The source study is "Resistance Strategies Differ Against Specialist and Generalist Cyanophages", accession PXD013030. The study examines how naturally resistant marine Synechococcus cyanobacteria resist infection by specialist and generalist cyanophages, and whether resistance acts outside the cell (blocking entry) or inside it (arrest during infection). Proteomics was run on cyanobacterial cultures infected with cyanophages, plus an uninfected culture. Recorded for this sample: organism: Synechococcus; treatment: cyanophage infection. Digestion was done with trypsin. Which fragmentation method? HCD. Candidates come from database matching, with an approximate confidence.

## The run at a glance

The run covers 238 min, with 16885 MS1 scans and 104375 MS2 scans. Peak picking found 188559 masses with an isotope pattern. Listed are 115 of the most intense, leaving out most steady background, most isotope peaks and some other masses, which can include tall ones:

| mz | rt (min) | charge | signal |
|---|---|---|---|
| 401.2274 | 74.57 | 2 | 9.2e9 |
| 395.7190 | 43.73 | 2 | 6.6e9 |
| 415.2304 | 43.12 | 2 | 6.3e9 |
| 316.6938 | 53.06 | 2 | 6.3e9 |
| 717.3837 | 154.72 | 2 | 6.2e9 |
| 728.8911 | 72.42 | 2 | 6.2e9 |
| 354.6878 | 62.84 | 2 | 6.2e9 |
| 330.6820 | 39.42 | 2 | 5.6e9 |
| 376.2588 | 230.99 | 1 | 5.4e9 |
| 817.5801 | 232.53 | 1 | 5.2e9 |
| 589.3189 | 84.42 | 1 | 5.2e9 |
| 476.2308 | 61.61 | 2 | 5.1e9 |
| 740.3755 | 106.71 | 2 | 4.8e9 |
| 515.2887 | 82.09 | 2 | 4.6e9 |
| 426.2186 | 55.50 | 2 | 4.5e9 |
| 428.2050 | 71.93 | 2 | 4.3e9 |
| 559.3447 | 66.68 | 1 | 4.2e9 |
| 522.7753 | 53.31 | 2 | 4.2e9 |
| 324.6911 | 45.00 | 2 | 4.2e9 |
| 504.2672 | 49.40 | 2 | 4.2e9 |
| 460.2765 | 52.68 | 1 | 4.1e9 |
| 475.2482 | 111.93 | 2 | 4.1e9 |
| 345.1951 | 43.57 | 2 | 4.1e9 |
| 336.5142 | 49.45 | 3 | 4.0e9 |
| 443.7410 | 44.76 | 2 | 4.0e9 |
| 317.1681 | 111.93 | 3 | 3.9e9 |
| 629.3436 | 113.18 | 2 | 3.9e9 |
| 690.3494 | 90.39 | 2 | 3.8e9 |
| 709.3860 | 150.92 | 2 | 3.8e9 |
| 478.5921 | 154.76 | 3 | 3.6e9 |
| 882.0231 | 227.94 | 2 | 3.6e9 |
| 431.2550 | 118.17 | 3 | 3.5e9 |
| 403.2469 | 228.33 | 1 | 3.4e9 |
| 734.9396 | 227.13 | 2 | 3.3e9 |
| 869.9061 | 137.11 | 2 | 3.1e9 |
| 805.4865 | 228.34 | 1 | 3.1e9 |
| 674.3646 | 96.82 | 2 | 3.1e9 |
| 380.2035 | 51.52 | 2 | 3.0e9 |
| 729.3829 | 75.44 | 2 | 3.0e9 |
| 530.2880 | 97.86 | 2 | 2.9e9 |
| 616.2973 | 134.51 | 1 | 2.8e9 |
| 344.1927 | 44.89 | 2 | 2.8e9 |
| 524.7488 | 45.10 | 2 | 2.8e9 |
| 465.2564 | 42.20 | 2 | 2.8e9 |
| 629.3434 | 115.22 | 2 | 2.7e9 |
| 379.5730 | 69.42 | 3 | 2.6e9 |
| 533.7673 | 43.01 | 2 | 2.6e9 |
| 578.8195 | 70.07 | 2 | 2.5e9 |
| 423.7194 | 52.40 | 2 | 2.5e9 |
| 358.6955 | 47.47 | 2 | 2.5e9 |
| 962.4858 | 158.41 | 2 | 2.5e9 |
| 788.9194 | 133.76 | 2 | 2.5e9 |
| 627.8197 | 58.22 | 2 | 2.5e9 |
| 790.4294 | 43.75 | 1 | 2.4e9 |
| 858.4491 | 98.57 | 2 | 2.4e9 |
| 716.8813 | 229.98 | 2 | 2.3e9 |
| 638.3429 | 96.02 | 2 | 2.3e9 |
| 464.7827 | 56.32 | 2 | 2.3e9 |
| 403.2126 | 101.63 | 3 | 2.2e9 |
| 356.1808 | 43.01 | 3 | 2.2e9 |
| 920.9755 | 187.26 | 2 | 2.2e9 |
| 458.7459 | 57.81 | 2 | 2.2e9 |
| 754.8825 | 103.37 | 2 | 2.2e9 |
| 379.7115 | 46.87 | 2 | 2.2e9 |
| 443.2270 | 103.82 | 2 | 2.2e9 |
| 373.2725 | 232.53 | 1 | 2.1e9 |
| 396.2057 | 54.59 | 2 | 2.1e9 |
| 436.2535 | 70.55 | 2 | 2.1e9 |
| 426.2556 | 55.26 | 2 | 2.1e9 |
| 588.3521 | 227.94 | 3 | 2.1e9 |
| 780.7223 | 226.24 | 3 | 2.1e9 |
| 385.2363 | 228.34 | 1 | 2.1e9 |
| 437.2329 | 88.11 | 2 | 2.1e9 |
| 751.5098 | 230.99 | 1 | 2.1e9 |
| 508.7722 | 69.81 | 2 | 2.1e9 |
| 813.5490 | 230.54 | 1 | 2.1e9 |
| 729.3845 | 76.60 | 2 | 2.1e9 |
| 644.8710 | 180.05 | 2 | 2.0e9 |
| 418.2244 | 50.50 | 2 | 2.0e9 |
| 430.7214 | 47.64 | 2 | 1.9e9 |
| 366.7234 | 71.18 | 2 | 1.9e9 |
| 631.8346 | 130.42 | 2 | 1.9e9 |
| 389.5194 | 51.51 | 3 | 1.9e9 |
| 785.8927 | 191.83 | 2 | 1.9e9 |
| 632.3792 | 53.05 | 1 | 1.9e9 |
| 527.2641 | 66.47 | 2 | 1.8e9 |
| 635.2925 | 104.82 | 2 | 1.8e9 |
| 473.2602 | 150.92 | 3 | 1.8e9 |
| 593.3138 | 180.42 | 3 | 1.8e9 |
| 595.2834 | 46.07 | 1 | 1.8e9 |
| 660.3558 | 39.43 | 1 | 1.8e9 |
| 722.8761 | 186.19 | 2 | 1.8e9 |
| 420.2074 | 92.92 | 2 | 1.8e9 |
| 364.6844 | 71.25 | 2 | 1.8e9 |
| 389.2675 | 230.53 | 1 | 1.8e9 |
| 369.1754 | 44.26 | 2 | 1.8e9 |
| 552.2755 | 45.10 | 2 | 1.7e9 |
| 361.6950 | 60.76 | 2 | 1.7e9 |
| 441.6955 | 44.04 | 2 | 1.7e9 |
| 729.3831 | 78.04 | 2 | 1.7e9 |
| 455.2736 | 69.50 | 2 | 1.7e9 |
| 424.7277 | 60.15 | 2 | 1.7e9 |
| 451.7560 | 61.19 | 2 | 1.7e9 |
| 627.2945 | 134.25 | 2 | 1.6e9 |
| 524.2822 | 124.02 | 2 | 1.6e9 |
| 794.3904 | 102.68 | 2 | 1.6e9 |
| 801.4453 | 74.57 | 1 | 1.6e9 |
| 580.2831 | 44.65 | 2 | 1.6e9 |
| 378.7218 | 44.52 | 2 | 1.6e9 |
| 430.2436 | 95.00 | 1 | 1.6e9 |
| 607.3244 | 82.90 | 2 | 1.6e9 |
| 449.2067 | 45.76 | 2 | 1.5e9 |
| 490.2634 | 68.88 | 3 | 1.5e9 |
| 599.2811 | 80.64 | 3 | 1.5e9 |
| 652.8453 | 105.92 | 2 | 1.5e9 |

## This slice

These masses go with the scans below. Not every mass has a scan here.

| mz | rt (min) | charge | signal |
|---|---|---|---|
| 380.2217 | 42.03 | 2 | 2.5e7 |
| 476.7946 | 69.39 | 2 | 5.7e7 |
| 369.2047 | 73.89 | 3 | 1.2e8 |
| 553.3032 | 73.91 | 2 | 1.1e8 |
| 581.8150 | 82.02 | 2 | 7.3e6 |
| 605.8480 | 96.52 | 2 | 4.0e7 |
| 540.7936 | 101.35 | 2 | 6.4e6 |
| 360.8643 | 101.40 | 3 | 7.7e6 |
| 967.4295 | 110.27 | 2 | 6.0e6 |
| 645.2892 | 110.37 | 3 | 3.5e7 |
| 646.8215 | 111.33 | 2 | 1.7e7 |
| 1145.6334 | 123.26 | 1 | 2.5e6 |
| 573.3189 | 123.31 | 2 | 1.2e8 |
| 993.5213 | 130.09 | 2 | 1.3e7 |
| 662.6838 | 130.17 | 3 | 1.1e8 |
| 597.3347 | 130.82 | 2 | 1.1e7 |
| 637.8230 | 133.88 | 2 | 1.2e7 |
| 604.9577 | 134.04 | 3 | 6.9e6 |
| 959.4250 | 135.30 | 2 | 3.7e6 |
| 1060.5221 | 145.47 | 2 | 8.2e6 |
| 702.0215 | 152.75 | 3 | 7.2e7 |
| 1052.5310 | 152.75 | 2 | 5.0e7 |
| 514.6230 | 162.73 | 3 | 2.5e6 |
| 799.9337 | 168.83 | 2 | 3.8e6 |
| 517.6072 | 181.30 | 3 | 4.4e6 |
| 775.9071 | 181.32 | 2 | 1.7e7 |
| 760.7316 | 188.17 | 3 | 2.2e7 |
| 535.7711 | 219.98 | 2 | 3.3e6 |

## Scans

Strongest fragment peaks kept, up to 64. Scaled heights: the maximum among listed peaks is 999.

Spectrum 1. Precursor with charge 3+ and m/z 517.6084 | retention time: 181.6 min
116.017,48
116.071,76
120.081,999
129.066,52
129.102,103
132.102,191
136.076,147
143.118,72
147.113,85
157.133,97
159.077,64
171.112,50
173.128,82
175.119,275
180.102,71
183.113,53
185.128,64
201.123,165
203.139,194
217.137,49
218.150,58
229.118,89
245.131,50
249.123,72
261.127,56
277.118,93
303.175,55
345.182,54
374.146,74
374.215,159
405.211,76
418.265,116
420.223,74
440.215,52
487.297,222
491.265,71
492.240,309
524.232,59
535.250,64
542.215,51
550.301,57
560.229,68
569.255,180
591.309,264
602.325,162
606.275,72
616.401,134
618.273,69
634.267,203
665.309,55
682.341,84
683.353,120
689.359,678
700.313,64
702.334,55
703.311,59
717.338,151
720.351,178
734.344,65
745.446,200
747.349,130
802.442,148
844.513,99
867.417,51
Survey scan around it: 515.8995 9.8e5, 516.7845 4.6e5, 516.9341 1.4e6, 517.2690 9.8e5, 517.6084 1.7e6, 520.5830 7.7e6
Peak identities: 175.119 is y1, 303.175 is y2, 374.215 is y3, 487.297 is y4, 602.325 is y5, 689.359 is y6, 345.182 is y6++, 802.442 is y7, 261.127 is b2, 634.267 is b6, 747.349 is b7, 683.353 is b7-CH4SO, 606.275 is a6, 374.146 is internal-VGGC(+57.02)
Best hit: LM(+15.99)VGGC(+57.02)LLSDLAQR with an M+2 precursor [90%]

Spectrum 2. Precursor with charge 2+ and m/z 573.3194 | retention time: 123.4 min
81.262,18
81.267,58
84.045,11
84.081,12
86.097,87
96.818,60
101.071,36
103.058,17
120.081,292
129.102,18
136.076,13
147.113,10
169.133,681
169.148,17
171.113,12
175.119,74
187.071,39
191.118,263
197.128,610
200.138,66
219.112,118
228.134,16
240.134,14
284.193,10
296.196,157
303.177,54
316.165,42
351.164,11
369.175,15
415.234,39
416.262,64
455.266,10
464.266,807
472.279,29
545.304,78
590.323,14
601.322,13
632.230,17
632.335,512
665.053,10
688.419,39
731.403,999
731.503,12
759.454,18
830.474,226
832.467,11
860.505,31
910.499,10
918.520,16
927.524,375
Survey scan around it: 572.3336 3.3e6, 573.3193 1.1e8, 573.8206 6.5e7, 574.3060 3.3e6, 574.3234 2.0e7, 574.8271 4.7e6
Peak identities: 175.119 is y1, 303.177 is y2, 416.262 is y3, 545.304 is y4, 632.335 is y5, 731.403 is y6, 830.474 is y7, 927.524 is y8, 464.266 is y8++, 219.112 is b2, 316.165 is b3, 415.234 is b4, 910.499 is y8-NH3, 455.266 is y8-H2O++, 191.118 is a2, 169.133 is internal-PV-CO, 197.128 is internal-PV, 296.196 is internal-PVV, 84.045 is imm. E-H2O, 86.097 is imm. L/I, 101.071 is imm. Q, 120.081 is imm. F
Best hit: FAPVVSELQR [99%]

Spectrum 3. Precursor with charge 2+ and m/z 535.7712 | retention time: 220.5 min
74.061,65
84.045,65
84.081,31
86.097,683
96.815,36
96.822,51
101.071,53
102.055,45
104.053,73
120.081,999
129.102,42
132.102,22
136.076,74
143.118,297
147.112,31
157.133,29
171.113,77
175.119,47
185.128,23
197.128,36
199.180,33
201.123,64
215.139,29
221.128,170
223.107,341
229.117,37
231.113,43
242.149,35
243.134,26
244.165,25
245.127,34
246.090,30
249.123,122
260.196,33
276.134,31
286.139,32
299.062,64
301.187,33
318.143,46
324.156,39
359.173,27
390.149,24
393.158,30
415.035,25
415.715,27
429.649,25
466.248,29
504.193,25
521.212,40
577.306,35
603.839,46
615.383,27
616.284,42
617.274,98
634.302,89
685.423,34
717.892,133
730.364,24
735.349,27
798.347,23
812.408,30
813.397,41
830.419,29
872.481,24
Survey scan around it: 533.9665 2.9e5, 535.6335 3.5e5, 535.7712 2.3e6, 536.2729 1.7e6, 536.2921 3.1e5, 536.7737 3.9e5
Peak identities: 223.107 is y2, 324.156 is y3, 276.134 is b2, 521.212 is b4, 634.302 is b5, 390.149 is b3-NH3, 504.193 is b4-NH3, 616.284 is b5-H2O, 617.274 is b5-NH3, 730.364 is b6-NH3, 830.419 is b7-H2O, 101.071 is a1, 197.128 is internal-LT-H2O, 215.139 is internal-LT, 221.128 is internal-TF-CO, 231.113 is internal-TF-H2O, 246.090 is internal-MN, 249.123 is internal-TF, 359.173 is internal-MNL, 393.158 is internal-FMN, 74.061 is imm. T, 84.045 is imm. Q-NH3, 86.097 is imm. L/I, 104.053 is imm. M, 120.081 is imm. F
Best hit: QFMNLLTFG [99%]

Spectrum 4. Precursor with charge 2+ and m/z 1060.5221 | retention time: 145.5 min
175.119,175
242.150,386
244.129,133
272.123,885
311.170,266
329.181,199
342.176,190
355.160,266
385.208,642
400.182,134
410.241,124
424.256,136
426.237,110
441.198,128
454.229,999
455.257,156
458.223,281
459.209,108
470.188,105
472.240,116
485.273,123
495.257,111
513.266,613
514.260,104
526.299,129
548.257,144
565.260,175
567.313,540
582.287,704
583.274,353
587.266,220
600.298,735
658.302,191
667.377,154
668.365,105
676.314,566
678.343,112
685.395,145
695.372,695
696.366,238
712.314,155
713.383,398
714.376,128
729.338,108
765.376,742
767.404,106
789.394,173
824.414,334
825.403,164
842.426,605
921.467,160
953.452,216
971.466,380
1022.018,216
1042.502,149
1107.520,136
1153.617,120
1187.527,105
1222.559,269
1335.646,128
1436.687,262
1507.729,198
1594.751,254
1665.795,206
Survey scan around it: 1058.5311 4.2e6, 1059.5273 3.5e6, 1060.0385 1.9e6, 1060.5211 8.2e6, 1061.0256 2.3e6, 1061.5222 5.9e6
Peak identities: 765.376 is y7, 921.467 is y9, 1107.520 is y11, 1222.559 is y12, 1335.646 is y13, 1436.687 is y14, 1507.729 is y15, 1594.751 is y16, 1665.795 is y17, 342.176 is b5, 455.257 is b6, 526.299 is b7, 242.150 is y2-H2O, 767.404 is b10-H2O
Best hit: GAAAALASATIDADGVPSGYTP(+15.99)K [30%] / GAAAALASATIDADGVP(+15.99)SGYTPK [10%] / something else [60%]
Positional isomers that this scan does not fully resolve.

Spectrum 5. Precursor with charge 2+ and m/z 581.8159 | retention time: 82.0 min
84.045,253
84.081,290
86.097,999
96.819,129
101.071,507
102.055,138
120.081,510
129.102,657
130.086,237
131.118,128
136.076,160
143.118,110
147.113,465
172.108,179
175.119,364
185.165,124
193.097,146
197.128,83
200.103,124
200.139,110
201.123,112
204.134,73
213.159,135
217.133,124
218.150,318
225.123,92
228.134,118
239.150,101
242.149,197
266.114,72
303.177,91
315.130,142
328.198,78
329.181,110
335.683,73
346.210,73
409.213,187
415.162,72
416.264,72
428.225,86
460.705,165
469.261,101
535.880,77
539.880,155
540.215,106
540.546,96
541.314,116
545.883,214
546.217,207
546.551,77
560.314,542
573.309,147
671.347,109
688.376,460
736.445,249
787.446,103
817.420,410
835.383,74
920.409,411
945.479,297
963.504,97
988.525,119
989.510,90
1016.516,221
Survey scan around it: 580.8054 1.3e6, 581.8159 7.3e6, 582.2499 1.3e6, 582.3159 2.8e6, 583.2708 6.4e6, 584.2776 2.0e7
Peak identities: 147.113 is y1, 218.150 is y2, 346.210 is y3, 428.225 is b3, 541.314 is b4, 688.376 is b5, 817.420 is b6, 409.213 is b6++, 945.479 is b7, 1016.516 is b8, 129.102 is y1-H2O, 130.086 is y1-NH3, 200.139 is y2-H2O, 201.123 is y2-NH3, 328.198 is y3-H2O, 329.181 is y3-NH3, 239.150 is b2-NH3, 671.347 is b5-NH3, 988.525 is a8, 84.045 is imm. E-H2O, 84.081 is imm. K-NH3, 86.097 is imm. L/I, 101.071 is imm. Q, 102.055 is imm. E, 120.081 is imm. F
Best hit: VRD(+57.02)LFEQAK [40%] / (+57.02)-VRDLFEQAK [25%] / something else [35%]
Positional isomers that this scan does not fully resolve.

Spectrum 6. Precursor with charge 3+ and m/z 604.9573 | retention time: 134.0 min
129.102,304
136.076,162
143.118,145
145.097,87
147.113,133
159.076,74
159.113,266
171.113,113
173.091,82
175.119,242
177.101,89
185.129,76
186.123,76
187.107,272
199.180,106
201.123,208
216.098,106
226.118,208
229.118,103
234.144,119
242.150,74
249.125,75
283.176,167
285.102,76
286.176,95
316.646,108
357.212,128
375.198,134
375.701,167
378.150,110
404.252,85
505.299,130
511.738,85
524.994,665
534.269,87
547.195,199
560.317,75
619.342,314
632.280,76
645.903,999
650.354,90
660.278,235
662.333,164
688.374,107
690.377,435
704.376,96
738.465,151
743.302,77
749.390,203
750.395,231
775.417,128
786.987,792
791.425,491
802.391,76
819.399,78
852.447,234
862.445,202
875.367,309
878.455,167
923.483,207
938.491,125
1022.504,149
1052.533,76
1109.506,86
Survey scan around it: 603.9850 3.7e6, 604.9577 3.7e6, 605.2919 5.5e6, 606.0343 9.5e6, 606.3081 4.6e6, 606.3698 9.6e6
Peak identities: 147.113 is y1, 234.144 is y2, 404.252 is y4, 505.299 is y5, 619.342 is y6, 690.377 is y7, 791.425 is y8, 938.491 is y9, 1052.533 is y11, 285.102 is b2, 547.195 is b4, 660.278 is b5, 875.367 is b8, 129.102 is y1-H2O, 216.098 is internal-TGG
Best hit: M(+15.99)HDFITGGFTANTGLSK [95%]

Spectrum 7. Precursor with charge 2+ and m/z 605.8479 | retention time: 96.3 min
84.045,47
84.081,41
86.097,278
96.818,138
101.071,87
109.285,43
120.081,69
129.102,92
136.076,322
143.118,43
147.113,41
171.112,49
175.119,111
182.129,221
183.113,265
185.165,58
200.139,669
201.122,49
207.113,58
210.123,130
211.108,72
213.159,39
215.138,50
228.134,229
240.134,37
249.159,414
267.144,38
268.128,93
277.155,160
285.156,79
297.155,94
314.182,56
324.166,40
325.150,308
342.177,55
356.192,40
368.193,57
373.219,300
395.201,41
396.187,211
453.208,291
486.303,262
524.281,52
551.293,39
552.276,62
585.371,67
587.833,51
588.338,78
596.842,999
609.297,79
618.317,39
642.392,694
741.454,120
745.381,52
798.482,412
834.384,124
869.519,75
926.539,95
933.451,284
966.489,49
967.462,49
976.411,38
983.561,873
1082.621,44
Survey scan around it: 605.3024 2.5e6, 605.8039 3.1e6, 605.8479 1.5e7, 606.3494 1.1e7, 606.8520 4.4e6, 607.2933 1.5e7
Peak identities: 175.119 is y1, 373.219 is y3, 486.303 is y4, 585.371 is y5, 642.392 is y6, 741.454 is y7, 798.482 is y8, 869.519 is y9, 926.539 is y10, 983.561 is y11, 1082.621 is y12, 228.134 is b2, 285.156 is b3, 342.177 is b4, 356.192 is y3-NH3, 210.123 is b2-H2O, 211.108 is b2-NH3, 267.144 is b3-H2O, 268.128 is b3-NH3, 324.166 is b4-H2O, 325.150 is b4-NH3, 395.201 is b5-H2O, 396.187 is b5-NH3, 453.208 is b6-NH3, 551.293 is b7-H2O, 552.276 is b7-NH3, 609.297 is b8-NH3, 101.071 is a1, 200.139 is a2, 314.182 is a4, 596.842 is precursor-H2O++, 185.165 is internal-VL-CO, 213.159 is internal-VL, 84.045 is imm. Q-NH3, 86.097 is imm. L/I
Best hit: QVGGAGVGVLPTR [99%]

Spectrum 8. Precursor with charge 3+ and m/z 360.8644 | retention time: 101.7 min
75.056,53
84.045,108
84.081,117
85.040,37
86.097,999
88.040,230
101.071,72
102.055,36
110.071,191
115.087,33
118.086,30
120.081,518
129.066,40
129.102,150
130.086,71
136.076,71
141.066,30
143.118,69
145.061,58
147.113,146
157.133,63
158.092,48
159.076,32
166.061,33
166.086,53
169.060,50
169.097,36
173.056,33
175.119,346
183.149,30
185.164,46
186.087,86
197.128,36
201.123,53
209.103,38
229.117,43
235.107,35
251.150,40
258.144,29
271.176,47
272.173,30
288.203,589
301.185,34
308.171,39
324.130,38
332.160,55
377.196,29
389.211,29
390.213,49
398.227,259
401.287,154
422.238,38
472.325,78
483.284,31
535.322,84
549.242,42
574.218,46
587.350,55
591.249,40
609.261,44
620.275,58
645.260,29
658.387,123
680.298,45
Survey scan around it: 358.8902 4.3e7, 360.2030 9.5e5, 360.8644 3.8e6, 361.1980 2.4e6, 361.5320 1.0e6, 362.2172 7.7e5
Peak identities: 175.119 is y1, 288.203 is y2, 401.287 is y3, 472.325 is y4, 587.350 is y5, 658.387 is y6, 398.227 is y7++, 483.284 is y9++, 173.056 is b2, 609.261 is b6, 680.298 is b7, 158.092 is y1-NH3, 271.176 is y2-NH3, 591.249 is b6-H2O, 88.040 is a1, 145.061 is a2, 258.144 is a3, 209.103 is internal-HA, 251.150 is internal-IH, 308.171 is internal-GIH, 324.130 is internal-HAD, 86.097 is imm. L/I, 110.071 is imm. H
Best hit: DGIHADALLR [99%]

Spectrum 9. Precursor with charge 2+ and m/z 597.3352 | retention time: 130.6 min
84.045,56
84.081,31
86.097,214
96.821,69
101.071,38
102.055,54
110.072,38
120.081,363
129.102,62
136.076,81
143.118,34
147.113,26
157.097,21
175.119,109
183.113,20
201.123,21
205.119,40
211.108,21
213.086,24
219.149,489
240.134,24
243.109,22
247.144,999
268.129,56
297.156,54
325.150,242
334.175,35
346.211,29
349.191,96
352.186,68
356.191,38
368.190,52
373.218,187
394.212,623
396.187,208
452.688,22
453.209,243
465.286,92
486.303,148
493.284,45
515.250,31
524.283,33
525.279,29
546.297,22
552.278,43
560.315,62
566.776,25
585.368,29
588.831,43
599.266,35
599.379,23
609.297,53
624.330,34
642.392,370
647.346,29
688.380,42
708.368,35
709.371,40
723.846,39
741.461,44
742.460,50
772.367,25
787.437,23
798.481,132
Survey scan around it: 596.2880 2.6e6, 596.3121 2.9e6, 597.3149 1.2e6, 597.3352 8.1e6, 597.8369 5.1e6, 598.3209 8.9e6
Against scan 7, the neutral mass is about 17.03 Da lighter. Recurring here: scan 7's y1, y3, y4, y5, y6, y7 and y8. Shifted by that mass: scan 7's b2 to 211.108, b3 to 268.129, b4 to 325.150.
Peak identities: 175.119 is y1, 373.218 is y3, 486.303 is y4, 585.368 is y5, 642.392 is y6, 741.461 is y7, 798.481 is y8, 211.108 is b2, 268.129 is b3, 325.150 is b4, 396.187 is b5, 453.209 is b6, 552.278 is b7, 609.297 is b8, 708.368 is b9, 356.191 is y3-NH3, 84.045 is a1, 183.113 is a2, 240.134 is a3, 297.156 is a4, 368.190 is a5, 524.283 is a7, 243.109 is internal-GGAG, 86.097 is imm. L/I, 101.071 is imm. Q
Best hit: (-17.03)-QVGGAGVGVLPTR [99%]

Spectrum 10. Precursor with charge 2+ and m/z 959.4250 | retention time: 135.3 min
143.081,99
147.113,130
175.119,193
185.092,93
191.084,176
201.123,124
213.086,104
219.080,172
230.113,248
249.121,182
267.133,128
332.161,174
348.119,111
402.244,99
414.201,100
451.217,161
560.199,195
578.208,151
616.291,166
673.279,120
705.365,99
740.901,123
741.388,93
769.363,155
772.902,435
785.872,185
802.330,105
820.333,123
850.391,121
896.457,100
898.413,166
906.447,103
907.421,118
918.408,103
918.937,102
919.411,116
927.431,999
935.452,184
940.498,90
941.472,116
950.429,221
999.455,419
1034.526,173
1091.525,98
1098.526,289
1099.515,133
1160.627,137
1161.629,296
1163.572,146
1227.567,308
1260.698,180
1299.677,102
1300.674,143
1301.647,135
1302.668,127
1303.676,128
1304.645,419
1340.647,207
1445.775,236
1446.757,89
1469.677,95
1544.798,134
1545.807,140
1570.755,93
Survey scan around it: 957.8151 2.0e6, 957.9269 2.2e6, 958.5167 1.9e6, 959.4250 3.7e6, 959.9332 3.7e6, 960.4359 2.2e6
Peak identities: 147.113 is y1, 769.363 is y6, 898.413 is y7, 999.455 is y8, 1098.526 is y9, 1227.567 is y10, 1340.647 is y11, 1469.677 is y12, 1570.755 is y13, 785.872 is y13++, 850.391 is y14++, 219.080 is b2, 348.119 is b3, 578.208 is b5, 820.333 is b7, 919.411 is b8, 705.365 is y6-CH4SO, 935.452 is y8-CH4SO, 1034.526 is y9-CH4SO, 1163.572 is y10-CH4SO, 907.421 is y15-NH3++, 560.199 is b5-H2O, 673.279 is b6-H2O, 802.330 is b7-H2O, 191.084 is a2, 927.431 is precursor-CH4SO++, 950.429 is precursor-H2O++
Best hit: SMETELEVTEGM(+15.99)RFDK [90%]

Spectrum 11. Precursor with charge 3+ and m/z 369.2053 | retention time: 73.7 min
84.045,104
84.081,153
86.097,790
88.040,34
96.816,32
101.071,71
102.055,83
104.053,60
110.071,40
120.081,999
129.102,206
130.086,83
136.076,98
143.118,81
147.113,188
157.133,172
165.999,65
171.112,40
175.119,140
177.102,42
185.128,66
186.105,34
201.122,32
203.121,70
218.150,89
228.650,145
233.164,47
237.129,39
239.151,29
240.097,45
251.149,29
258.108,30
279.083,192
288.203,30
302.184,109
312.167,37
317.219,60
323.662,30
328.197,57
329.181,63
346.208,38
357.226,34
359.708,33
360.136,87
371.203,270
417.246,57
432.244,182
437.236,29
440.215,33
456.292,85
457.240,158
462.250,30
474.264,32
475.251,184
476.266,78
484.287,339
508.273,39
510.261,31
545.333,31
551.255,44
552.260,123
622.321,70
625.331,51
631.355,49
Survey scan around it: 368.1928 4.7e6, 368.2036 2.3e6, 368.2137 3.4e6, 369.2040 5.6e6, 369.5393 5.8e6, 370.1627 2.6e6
Peak identities: 147.113 is y1, 218.150 is y2, 346.208 is y3, 475.251 is y4, 622.321 is y5, 371.203 is b3, 186.105 is b3++, 484.287 is b4, 631.355 is b5, 129.102 is y1-H2O, 130.086 is y1-NH3, 201.122 is y2-NH3, 328.197 is y3-H2O, 329.181 is y3-NH3, 457.240 is y4-H2O, 239.151 is b2-NH3, 120.081 is b2-NH3++, 177.102 is b3-H2O++, 456.292 is a4, 240.097 is internal-EQ-H2O, 258.108 is internal-EQ, 84.045 is imm. E-H2O, 84.081 is imm. K-NH3, 86.097 is imm. L/I, 88.040 is imm. D, 101.071 is imm. Q, 102.055 is imm. E
Best hit: VRDLFEQAK [99%]

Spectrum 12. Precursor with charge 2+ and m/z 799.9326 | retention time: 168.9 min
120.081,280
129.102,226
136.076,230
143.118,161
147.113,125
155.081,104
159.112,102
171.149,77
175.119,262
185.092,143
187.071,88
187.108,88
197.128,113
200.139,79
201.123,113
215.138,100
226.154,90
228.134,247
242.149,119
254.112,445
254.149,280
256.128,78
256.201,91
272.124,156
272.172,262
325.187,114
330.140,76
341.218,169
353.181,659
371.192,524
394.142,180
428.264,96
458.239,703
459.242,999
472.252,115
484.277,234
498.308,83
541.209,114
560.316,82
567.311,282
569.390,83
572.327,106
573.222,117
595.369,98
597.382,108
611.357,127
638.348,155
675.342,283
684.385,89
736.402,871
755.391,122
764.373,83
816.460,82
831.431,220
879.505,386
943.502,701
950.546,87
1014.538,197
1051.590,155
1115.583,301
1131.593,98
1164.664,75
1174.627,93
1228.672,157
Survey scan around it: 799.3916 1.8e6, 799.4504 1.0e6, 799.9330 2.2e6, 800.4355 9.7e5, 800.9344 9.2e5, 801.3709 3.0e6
Peak identities: 175.119 is y1, 272.172 is y2, 428.264 is y4, 943.502 is y9, 472.252 is y9++, 1014.538 is y10, 1115.583 is y11, 1228.672 is y12, 185.092 is b2, 272.124 is b3, 371.192 is b4, 484.277 is b5, 879.505 is y9-CH4SO, 950.546 is y10-CH4SO, 1051.590 is y11-CH4SO, 254.112 is b3-H2O, 353.181 is b4-H2O, 567.311 is b6-H2O, 638.348 is b7-H2O, 254.149 is internal-GVP
Best hit: (+42.01)-AASVLTAPM(+15.99)ASIGVPR [99%]

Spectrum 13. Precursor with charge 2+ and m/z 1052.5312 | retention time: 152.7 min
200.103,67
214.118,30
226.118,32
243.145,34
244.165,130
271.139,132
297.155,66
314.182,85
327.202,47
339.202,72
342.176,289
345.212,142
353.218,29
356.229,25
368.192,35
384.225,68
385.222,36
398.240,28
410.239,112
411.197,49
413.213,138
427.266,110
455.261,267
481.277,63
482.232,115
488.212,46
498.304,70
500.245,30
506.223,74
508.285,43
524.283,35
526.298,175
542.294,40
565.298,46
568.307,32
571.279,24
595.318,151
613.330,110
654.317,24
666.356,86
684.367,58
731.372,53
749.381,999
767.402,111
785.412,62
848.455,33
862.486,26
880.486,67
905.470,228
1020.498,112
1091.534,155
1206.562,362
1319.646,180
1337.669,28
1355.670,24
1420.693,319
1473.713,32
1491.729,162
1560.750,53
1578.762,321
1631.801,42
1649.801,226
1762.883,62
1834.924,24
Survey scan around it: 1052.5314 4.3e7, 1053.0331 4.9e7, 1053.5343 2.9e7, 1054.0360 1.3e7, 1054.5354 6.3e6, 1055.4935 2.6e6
Peak identities: 244.165 is y2, 345.212 is y3, 565.298 is y5, 749.381 is y7, 848.455 is y8, 905.470 is y9, 1020.498 is y10, 1091.534 is y11, 1206.562 is y12, 1319.646 is y13, 1420.693 is y14, 1491.729 is y15, 1578.762 is y16, 1649.801 is y17, 1762.883 is y18, 200.103 is b3, 271.139 is b4, 342.176 is b5, 455.261 is b6, 526.298 is b7, 613.330 is b8, 684.367 is b9, 785.412 is b10, 1355.670 is b16, 327.202 is y3-H2O, 731.372 is y7-H2O, 1473.713 is y15-H2O, 1560.750 is y16-H2O, 1631.801 is y17-H2O, 595.318 is b8-H2O, 666.356 is b9-H2O, 767.402 is b10-H2O, 880.486 is b11-H2O, 1337.669 is b16-H2O, 243.145 is a4, 314.182 is a5, 427.266 is a6, 498.304 is a7, 214.118 is internal-AAA, 506.223 is internal-PSGYT
Best hit: GAAAALASATIDADGVPSGYTPK [99%]

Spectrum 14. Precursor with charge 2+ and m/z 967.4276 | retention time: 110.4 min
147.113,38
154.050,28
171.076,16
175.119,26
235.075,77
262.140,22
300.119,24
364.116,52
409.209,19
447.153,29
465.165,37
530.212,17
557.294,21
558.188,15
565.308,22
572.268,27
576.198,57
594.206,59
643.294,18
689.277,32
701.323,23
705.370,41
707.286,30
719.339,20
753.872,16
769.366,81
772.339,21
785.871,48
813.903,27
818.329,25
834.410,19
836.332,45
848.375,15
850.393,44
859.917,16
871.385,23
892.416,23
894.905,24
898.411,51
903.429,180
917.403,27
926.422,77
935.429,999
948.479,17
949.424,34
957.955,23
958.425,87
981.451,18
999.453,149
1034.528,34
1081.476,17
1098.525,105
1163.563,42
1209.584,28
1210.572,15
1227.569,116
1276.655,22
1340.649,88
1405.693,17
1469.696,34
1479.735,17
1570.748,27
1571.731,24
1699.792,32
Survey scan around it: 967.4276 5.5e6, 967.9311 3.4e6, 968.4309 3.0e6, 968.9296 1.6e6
Compared with scan 10, this peptide measures about 16.01 Da heavier. Recurring here: scan 10's y8, y9, y10, y11, y12, y13, y13++ and y14++. Moved by the same mass: that scan's b3 to 364.116, b5 to 594.206, b7 to 836.332.
Peak identities: 147.113 is y1, 262.140 is y2, 409.209 is y3, 565.308 is y4, 769.366 is y6, 898.411 is y7, 999.453 is y8, 1098.525 is y9, 1227.569 is y10, 1340.649 is y11, 1469.696 is y12, 1570.748 is y13, 785.871 is y13++, 1699.792 is y14, 850.393 is y14++, 235.075 is b2, 364.116 is b3, 465.165 is b4, 594.206 is b5, 707.286 is b6, 836.332 is b7, 705.370 is y6-CH4SO, 834.410 is y7-CH4SO, 981.451 is y8-H2O, 1034.528 is y9-CH4SO, 1163.563 is y10-CH4SO, 1276.655 is y11-CH4SO, 1405.693 is y12-CH4SO, 753.872 is y13-CH4SO++, 171.076 is b2-CH4SO, 300.119 is b3-CH4SO, 447.153 is b4-H2O, 530.212 is b5-CH4SO, 576.198 is b5-H2O, 643.294 is b6-CH4SO, 689.277 is b6-H2O, 772.339 is b7-CH4SO, 818.329 is b7-H2O, 935.429 is precursor-CH4SO++, 958.425 is precursor-H2O++
Best hit: SM(+15.99)ETELEVTEGM(+15.99)RFDK [99%]

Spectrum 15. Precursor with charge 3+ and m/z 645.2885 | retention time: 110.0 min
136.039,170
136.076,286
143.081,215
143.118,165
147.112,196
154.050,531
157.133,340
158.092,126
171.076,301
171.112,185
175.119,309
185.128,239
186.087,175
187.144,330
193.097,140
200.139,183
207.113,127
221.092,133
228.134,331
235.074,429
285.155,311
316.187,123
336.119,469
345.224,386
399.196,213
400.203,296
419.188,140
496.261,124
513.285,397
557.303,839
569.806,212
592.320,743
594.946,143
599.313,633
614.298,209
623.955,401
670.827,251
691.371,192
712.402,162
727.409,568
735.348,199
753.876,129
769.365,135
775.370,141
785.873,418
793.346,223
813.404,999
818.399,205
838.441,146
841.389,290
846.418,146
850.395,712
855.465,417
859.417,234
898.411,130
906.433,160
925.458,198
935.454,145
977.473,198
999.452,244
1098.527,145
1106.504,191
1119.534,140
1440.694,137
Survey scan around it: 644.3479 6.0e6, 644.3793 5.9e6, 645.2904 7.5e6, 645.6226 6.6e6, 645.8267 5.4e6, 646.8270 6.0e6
The same neutral mass as scan 14, at another charge and at about the same time. The peaks in common include scan 14's b2, y1, y6, y7, y8, y9, y13++ and y14++.
Peak identities: 147.112 is y1, 769.365 is y6, 898.411 is y7, 999.452 is y8, 1098.527 is y9, 670.827 is y11++, 735.348 is y12++, 785.873 is y13++, 850.395 is y14++, 235.074 is b2, 935.454 is y8-CH4SO, 753.876 is y13-CH4SO++, 818.399 is y14-CH4SO++, 841.389 is y14-H2O++, 171.076 is b2-CH4SO, 336.119 is a3, 623.955 is precursor-CH4SO+++
Best hit: SM(+15.99)ETELEVTEGM(+15.99)RFDK [99%]

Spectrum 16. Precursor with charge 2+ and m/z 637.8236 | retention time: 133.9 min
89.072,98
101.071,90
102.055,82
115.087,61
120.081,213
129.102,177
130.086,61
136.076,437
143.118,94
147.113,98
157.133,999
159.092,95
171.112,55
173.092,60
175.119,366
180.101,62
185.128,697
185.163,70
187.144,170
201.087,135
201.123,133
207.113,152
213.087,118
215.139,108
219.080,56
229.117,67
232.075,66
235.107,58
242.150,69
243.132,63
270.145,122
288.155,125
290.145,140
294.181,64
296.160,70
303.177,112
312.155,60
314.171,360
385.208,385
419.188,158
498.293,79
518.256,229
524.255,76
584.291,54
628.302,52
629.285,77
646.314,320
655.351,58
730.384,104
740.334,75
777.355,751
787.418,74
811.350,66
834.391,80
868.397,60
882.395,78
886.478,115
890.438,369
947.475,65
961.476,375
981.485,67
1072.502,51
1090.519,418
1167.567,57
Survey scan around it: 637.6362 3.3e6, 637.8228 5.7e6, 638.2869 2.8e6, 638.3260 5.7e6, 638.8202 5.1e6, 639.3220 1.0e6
Peak identities: 175.119 is y1, 290.145 is y2, 419.188 is y3, 518.256 is y4, 646.314 is y5, 777.355 is y6, 890.438 is y7, 961.476 is y8, 1090.519 is y9, 185.128 is b2, 314.171 is b3, 385.208 is b4, 498.293 is b5, 628.302 is y5-H2O, 629.285 is y5-NH3, 1072.502 is y9-H2O, 296.160 is b3-H2O, 157.133 is a2, 173.092 is internal-EA-CO, 201.087 is internal-EA, 201.123 is internal-VE-CO, 215.139 is internal-IE-CO, 229.117 is internal-VE, 243.132 is internal-IE, 101.071 is imm. Q, 102.055 is imm. E
Best hit: AIEALMQVEDR [99%]

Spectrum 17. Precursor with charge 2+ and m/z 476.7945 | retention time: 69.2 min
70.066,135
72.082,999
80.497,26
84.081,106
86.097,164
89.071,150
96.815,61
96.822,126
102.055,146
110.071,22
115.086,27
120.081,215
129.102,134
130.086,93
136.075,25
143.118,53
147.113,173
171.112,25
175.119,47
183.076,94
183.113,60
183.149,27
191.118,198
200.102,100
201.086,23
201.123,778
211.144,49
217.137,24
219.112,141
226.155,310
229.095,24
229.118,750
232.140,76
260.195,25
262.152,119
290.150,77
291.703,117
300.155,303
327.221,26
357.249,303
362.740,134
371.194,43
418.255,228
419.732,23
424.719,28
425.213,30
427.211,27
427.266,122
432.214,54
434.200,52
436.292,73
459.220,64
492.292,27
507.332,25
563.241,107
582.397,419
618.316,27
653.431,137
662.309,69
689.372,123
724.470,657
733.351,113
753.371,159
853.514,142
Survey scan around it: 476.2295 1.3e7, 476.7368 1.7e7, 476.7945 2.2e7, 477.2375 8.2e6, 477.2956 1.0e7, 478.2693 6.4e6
Peak identities: 147.113 is y1, 260.195 is y2, 357.249 is y3, 582.397 is y5, 291.703 is y5++, 653.431 is y6, 327.221 is y6++, 724.470 is y7, 362.740 is y7++, 853.514 is y8, 427.266 is y8++, 229.118 is b2, 300.155 is b3, 371.194 is b4, 129.102 is y1-H2O, 130.086 is y1-NH3, 418.255 is y8-H2O++, 201.123 is a2, 183.076 is internal-EA-H2O, 183.149 is internal-PI-CO, 201.086 is internal-EA, 211.144 is internal-PI, 226.155 is internal-PK, 436.292 is internal-PKPI, 70.066 is imm. P, 72.082 is imm. V, 84.081 is imm. K-NH3, 86.097 is imm. L/I, 102.055 is imm. E
Best hit: VEAAPKPIK [99%]

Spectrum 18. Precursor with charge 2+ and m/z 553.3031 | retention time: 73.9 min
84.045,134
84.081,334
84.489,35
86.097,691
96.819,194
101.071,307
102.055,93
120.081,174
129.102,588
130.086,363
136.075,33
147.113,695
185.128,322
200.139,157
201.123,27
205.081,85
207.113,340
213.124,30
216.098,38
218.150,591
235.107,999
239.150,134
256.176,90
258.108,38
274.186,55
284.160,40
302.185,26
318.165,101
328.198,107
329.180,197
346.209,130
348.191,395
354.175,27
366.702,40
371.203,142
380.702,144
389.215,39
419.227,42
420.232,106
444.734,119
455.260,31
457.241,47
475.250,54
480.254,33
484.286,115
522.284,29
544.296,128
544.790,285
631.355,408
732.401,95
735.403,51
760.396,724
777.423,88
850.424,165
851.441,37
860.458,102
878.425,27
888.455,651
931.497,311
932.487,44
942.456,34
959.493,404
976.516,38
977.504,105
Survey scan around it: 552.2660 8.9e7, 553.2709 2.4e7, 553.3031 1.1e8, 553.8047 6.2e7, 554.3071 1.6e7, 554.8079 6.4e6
The same neutral mass as scan 11, at another charge and at about the same time. Shared peaks include that scan's b3, b4, b5, y1, y2, y3 and y4.
Peak identities: 147.113 is y1, 218.150 is y2, 346.209 is y3, 475.250 is y4, 735.403 is y6, 850.424 is y7, 256.176 is b2, 371.203 is b3, 484.286 is b4, 631.355 is b5, 760.396 is b6, 380.702 is b6++, 888.455 is b7, 444.734 is b7++, 959.493 is b8, 480.254 is b8++, 129.102 is y1-H2O, 130.086 is y1-NH3, 200.139 is y2-H2O, 201.123 is y2-NH3, 328.198 is y3-H2O, 329.180 is y3-NH3, 457.241 is y4-H2O, 239.150 is b2-NH3, 354.175 is b3-NH3, 732.401 is a6, 860.458 is a7, 931.497 is a8, 544.296 is precursor-H2O++, 544.790 is precursor-NH3++, 258.108 is internal-EQ, 84.045 is imm. E-H2O, 84.081 is imm. K-NH3, 86.097 is imm. L/I, 101.071 is imm. Q, 102.055 is imm. E, 120.081 is imm. F
Best hit: VRDLFEQAK [99%]

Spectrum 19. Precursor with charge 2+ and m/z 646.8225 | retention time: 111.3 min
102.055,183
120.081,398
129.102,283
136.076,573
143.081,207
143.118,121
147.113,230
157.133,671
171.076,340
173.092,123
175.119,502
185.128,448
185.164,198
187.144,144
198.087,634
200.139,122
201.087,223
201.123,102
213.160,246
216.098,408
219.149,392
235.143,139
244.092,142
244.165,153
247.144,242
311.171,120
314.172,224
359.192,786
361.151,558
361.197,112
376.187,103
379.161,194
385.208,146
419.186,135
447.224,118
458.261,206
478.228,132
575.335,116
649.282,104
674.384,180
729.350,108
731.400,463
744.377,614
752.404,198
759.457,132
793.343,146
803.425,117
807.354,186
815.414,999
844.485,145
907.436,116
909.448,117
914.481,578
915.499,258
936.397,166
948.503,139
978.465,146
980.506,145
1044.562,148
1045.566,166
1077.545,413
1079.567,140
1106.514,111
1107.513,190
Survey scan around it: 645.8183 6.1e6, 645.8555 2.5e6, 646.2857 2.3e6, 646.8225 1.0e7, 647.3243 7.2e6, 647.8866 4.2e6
Peak identities: 175.119 is y1, 419.186 is y3, 793.343 is y6, 1106.514 is y9, 185.128 is b2, 314.172 is b3, 385.208 is b4, 729.350 is y6-CH4SO, 157.133 is a2, 102.055 is imm. E, 1107.513 is y9 isotope
Best hit: AIEALM(+15.99)QVEDR with an M+2 precursor [65%] / something else [35%]

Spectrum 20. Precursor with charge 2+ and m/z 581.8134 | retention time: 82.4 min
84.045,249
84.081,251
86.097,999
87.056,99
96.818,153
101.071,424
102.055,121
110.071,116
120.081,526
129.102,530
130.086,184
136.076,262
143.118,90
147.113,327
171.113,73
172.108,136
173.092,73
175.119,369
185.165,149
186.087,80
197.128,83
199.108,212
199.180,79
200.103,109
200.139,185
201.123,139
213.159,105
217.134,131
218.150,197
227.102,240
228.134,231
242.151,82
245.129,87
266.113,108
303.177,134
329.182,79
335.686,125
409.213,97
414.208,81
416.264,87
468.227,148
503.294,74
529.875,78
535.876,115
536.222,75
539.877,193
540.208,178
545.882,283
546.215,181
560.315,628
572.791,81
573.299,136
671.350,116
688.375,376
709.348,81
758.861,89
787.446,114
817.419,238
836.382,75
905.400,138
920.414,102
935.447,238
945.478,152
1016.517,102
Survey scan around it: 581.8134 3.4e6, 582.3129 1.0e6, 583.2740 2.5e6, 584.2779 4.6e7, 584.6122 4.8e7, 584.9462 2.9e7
Peak identities: 147.113 is y1, 218.150 is y2, 688.375 is b5, 817.419 is b6, 409.213 is b6++, 945.478 is b7, 1016.517 is b8, 130.086 is y1-NH3, 200.139 is y2-H2O, 201.123 is y2-NH3, 329.182 is y3-NH3, 671.350 is b5-NH3, 335.686 is b5-H2O++, 129.102 is a1, 573.299 is precursor-NH3++, 84.045 is imm. E-H2O, 84.081 is imm. K-NH3, 86.097 is imm. L/I, 101.071 is imm. Q, 102.055 is imm. E, 120.081 is imm. F
Best hit: (+57.02)-VRDLFEQAK [25%] / VRD(+57.02)LFEQAK [15%] / something else [60%]
Positional isomers that this scan does not fully resolve.

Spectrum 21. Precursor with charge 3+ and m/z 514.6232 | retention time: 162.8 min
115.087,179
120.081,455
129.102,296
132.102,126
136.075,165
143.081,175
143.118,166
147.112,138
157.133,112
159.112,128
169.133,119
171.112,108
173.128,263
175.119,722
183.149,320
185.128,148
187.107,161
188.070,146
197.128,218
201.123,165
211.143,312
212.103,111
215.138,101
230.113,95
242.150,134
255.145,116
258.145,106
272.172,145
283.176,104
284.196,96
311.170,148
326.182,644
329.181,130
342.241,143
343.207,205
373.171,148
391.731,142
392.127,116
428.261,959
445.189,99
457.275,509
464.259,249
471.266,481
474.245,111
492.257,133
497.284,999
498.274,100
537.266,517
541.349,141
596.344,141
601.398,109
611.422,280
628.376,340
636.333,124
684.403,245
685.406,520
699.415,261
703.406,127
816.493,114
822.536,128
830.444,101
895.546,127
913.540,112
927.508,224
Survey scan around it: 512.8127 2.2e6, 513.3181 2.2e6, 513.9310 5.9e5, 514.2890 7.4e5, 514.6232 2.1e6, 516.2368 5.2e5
Peak identities: 175.119 is y1, 272.172 is y2, 428.261 is y4, 541.349 is y5, 628.376 is y6, 699.415 is y7, 927.508 is y9, 464.259 is y9++, 143.081 is b2, 230.113 is b3, 329.181 is b4, 255.145 is y2-NH3, 212.103 is b3-H2O, 311.170 is b4-H2O, 596.344 is b7-H2O, 115.087 is a2, 258.145 is internal-ASV
Best hit: AASVLTAPMASIGVPR with an M+1 precursor [99%]

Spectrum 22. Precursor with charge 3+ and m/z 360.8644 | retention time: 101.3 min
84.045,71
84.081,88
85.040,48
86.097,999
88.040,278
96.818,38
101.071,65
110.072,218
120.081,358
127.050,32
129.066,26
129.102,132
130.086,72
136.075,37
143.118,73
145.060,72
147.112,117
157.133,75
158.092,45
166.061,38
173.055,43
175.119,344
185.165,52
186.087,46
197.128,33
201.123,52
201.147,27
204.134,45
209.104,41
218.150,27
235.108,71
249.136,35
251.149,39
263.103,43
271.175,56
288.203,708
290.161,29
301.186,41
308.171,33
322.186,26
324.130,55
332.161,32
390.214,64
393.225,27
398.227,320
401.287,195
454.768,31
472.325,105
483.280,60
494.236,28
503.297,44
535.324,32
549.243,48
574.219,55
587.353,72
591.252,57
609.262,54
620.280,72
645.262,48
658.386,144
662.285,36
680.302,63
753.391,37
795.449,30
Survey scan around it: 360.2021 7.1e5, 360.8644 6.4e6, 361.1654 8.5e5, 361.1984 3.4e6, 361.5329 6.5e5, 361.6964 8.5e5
Same precursor as scan 8 and at about the same time. The peaks in common include that scan's y1, y2, y3, y4, y5, y6, y7++ and y9++.
Peak identities: 175.119 is y1, 288.203 is y2, 401.287 is y3, 201.147 is y3++, 472.325 is y4, 587.353 is y5, 658.386 is y6, 795.449 is y7, 398.227 is y7++, 454.768 is y8++, 483.280 is y9++, 173.055 is b2, 494.236 is b5, 609.262 is b6, 680.302 is b7, 158.092 is y1-NH3, 271.175 is y2-NH3, 591.252 is b6-H2O, 662.285 is b7-H2O, 88.040 is a1, 145.060 is a2, 209.104 is internal-HA, 251.149 is internal-IH, 308.171 is internal-GIH, 322.186 is internal-IHA, 324.130 is internal-HAD, 86.097 is imm. L/I, 110.072 is imm. H
Best hit: DGIHADALLR [99%]

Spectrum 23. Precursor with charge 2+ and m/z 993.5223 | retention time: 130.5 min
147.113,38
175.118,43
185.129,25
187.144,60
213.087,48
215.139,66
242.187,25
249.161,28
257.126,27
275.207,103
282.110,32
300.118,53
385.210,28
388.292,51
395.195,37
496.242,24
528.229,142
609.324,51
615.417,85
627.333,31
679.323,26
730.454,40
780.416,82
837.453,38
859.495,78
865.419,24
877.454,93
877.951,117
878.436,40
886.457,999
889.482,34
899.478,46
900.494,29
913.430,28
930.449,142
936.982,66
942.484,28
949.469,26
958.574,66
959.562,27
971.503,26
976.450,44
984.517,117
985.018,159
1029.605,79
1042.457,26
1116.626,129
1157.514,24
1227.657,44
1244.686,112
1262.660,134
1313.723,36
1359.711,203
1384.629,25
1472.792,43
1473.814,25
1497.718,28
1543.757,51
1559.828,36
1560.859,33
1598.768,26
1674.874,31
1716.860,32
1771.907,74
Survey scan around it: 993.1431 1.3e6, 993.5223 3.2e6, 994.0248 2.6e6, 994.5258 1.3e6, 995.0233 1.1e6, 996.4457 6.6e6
Peak identities: 147.113 is y1, 275.207 is y2, 388.292 is y3, 615.417 is y5, 730.454 is y6, 859.495 is y7, 1029.605 is y9, 1116.626 is y10, 1244.686 is y11, 1359.711 is y12, 1472.792 is y13, 1559.828 is y14, 780.416 is y14++, 1674.874 is y15, 1771.907 is y16, 886.457 is y16++, 936.982 is y17++, 215.139 is b2, 627.333 is b6, 1598.768 is b15, 1227.657 is y11-NH3, 877.454 is y16-H2O++, 877.951 is y16-NH3++, 496.242 is b5-H2O, 609.324 is b6-H2O, 187.144 is a2, 984.517 is precursor-H2O++, 985.018 is precursor-NH3++, 213.087 is internal-PD, 242.187 is internal-IK, 282.110 is internal-PDS-H2O, 300.118 is internal-PDS, 528.229 is internal-PDSID
Best hit: LTPDSIDQSAVEDQVIKK [99%]

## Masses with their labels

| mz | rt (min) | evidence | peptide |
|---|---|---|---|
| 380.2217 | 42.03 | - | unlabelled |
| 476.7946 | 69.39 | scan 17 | VEAAPKPIK |
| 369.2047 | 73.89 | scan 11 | VRDLFEQAK |
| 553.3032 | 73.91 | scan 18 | VRDLFEQAK |
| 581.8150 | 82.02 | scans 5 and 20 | VRD(+57.02)LFEQAK (only a guess) |
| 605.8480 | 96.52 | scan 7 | QVGGAGVGVLPTR |
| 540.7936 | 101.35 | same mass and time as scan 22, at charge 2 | DGIHADALLR |
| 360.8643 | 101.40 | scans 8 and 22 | DGIHADALLR |
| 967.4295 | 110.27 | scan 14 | SM(+15.99)ETELEVTEGM(+15.99)RFDK |
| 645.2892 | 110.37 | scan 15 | SM(+15.99)ETELEVTEGM(+15.99)RFDK |
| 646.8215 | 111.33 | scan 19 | AIEALM(+15.99)QVEDR with an M+2 precursor (uncertain) |
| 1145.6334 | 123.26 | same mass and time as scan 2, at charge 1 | FAPVVSELQR |
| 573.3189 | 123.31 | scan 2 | FAPVVSELQR |
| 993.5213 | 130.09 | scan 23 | LTPDSIDQSAVEDQVIKK |
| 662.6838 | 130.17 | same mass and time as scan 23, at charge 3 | LTPDSIDQSAVEDQVIKK |
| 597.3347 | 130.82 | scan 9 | (-17.03)-QVGGAGVGVLPTR |
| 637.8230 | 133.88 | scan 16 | AIEALMQVEDR |
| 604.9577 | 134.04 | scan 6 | M(+15.99)HDFITGGFTANTGLSK |
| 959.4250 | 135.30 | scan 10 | SMETELEVTEGM(+15.99)RFDK |
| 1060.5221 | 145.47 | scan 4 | GAAAALASATIDADGVPSGYTP(+15.99)K (only a guess) |
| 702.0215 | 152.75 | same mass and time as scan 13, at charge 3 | GAAAALASATIDADGVPSGYTPK |
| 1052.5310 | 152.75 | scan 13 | GAAAALASATIDADGVPSGYTPK |
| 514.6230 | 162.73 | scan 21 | AASVLTAPMASIGVPR with an M+1 precursor |
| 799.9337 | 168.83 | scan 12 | (+42.01)-AASVLTAPM(+15.99)ASIGVPR |
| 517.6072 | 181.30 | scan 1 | LM(+15.99)VGGC(+57.02)LLSDLAQR with an M+2 precursor |
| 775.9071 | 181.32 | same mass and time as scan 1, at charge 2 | LM(+15.99)VGGC(+57.02)LLSDLAQR with an M+2 precursor |
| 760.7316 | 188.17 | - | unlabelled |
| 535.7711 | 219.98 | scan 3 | QFMNLLTFG |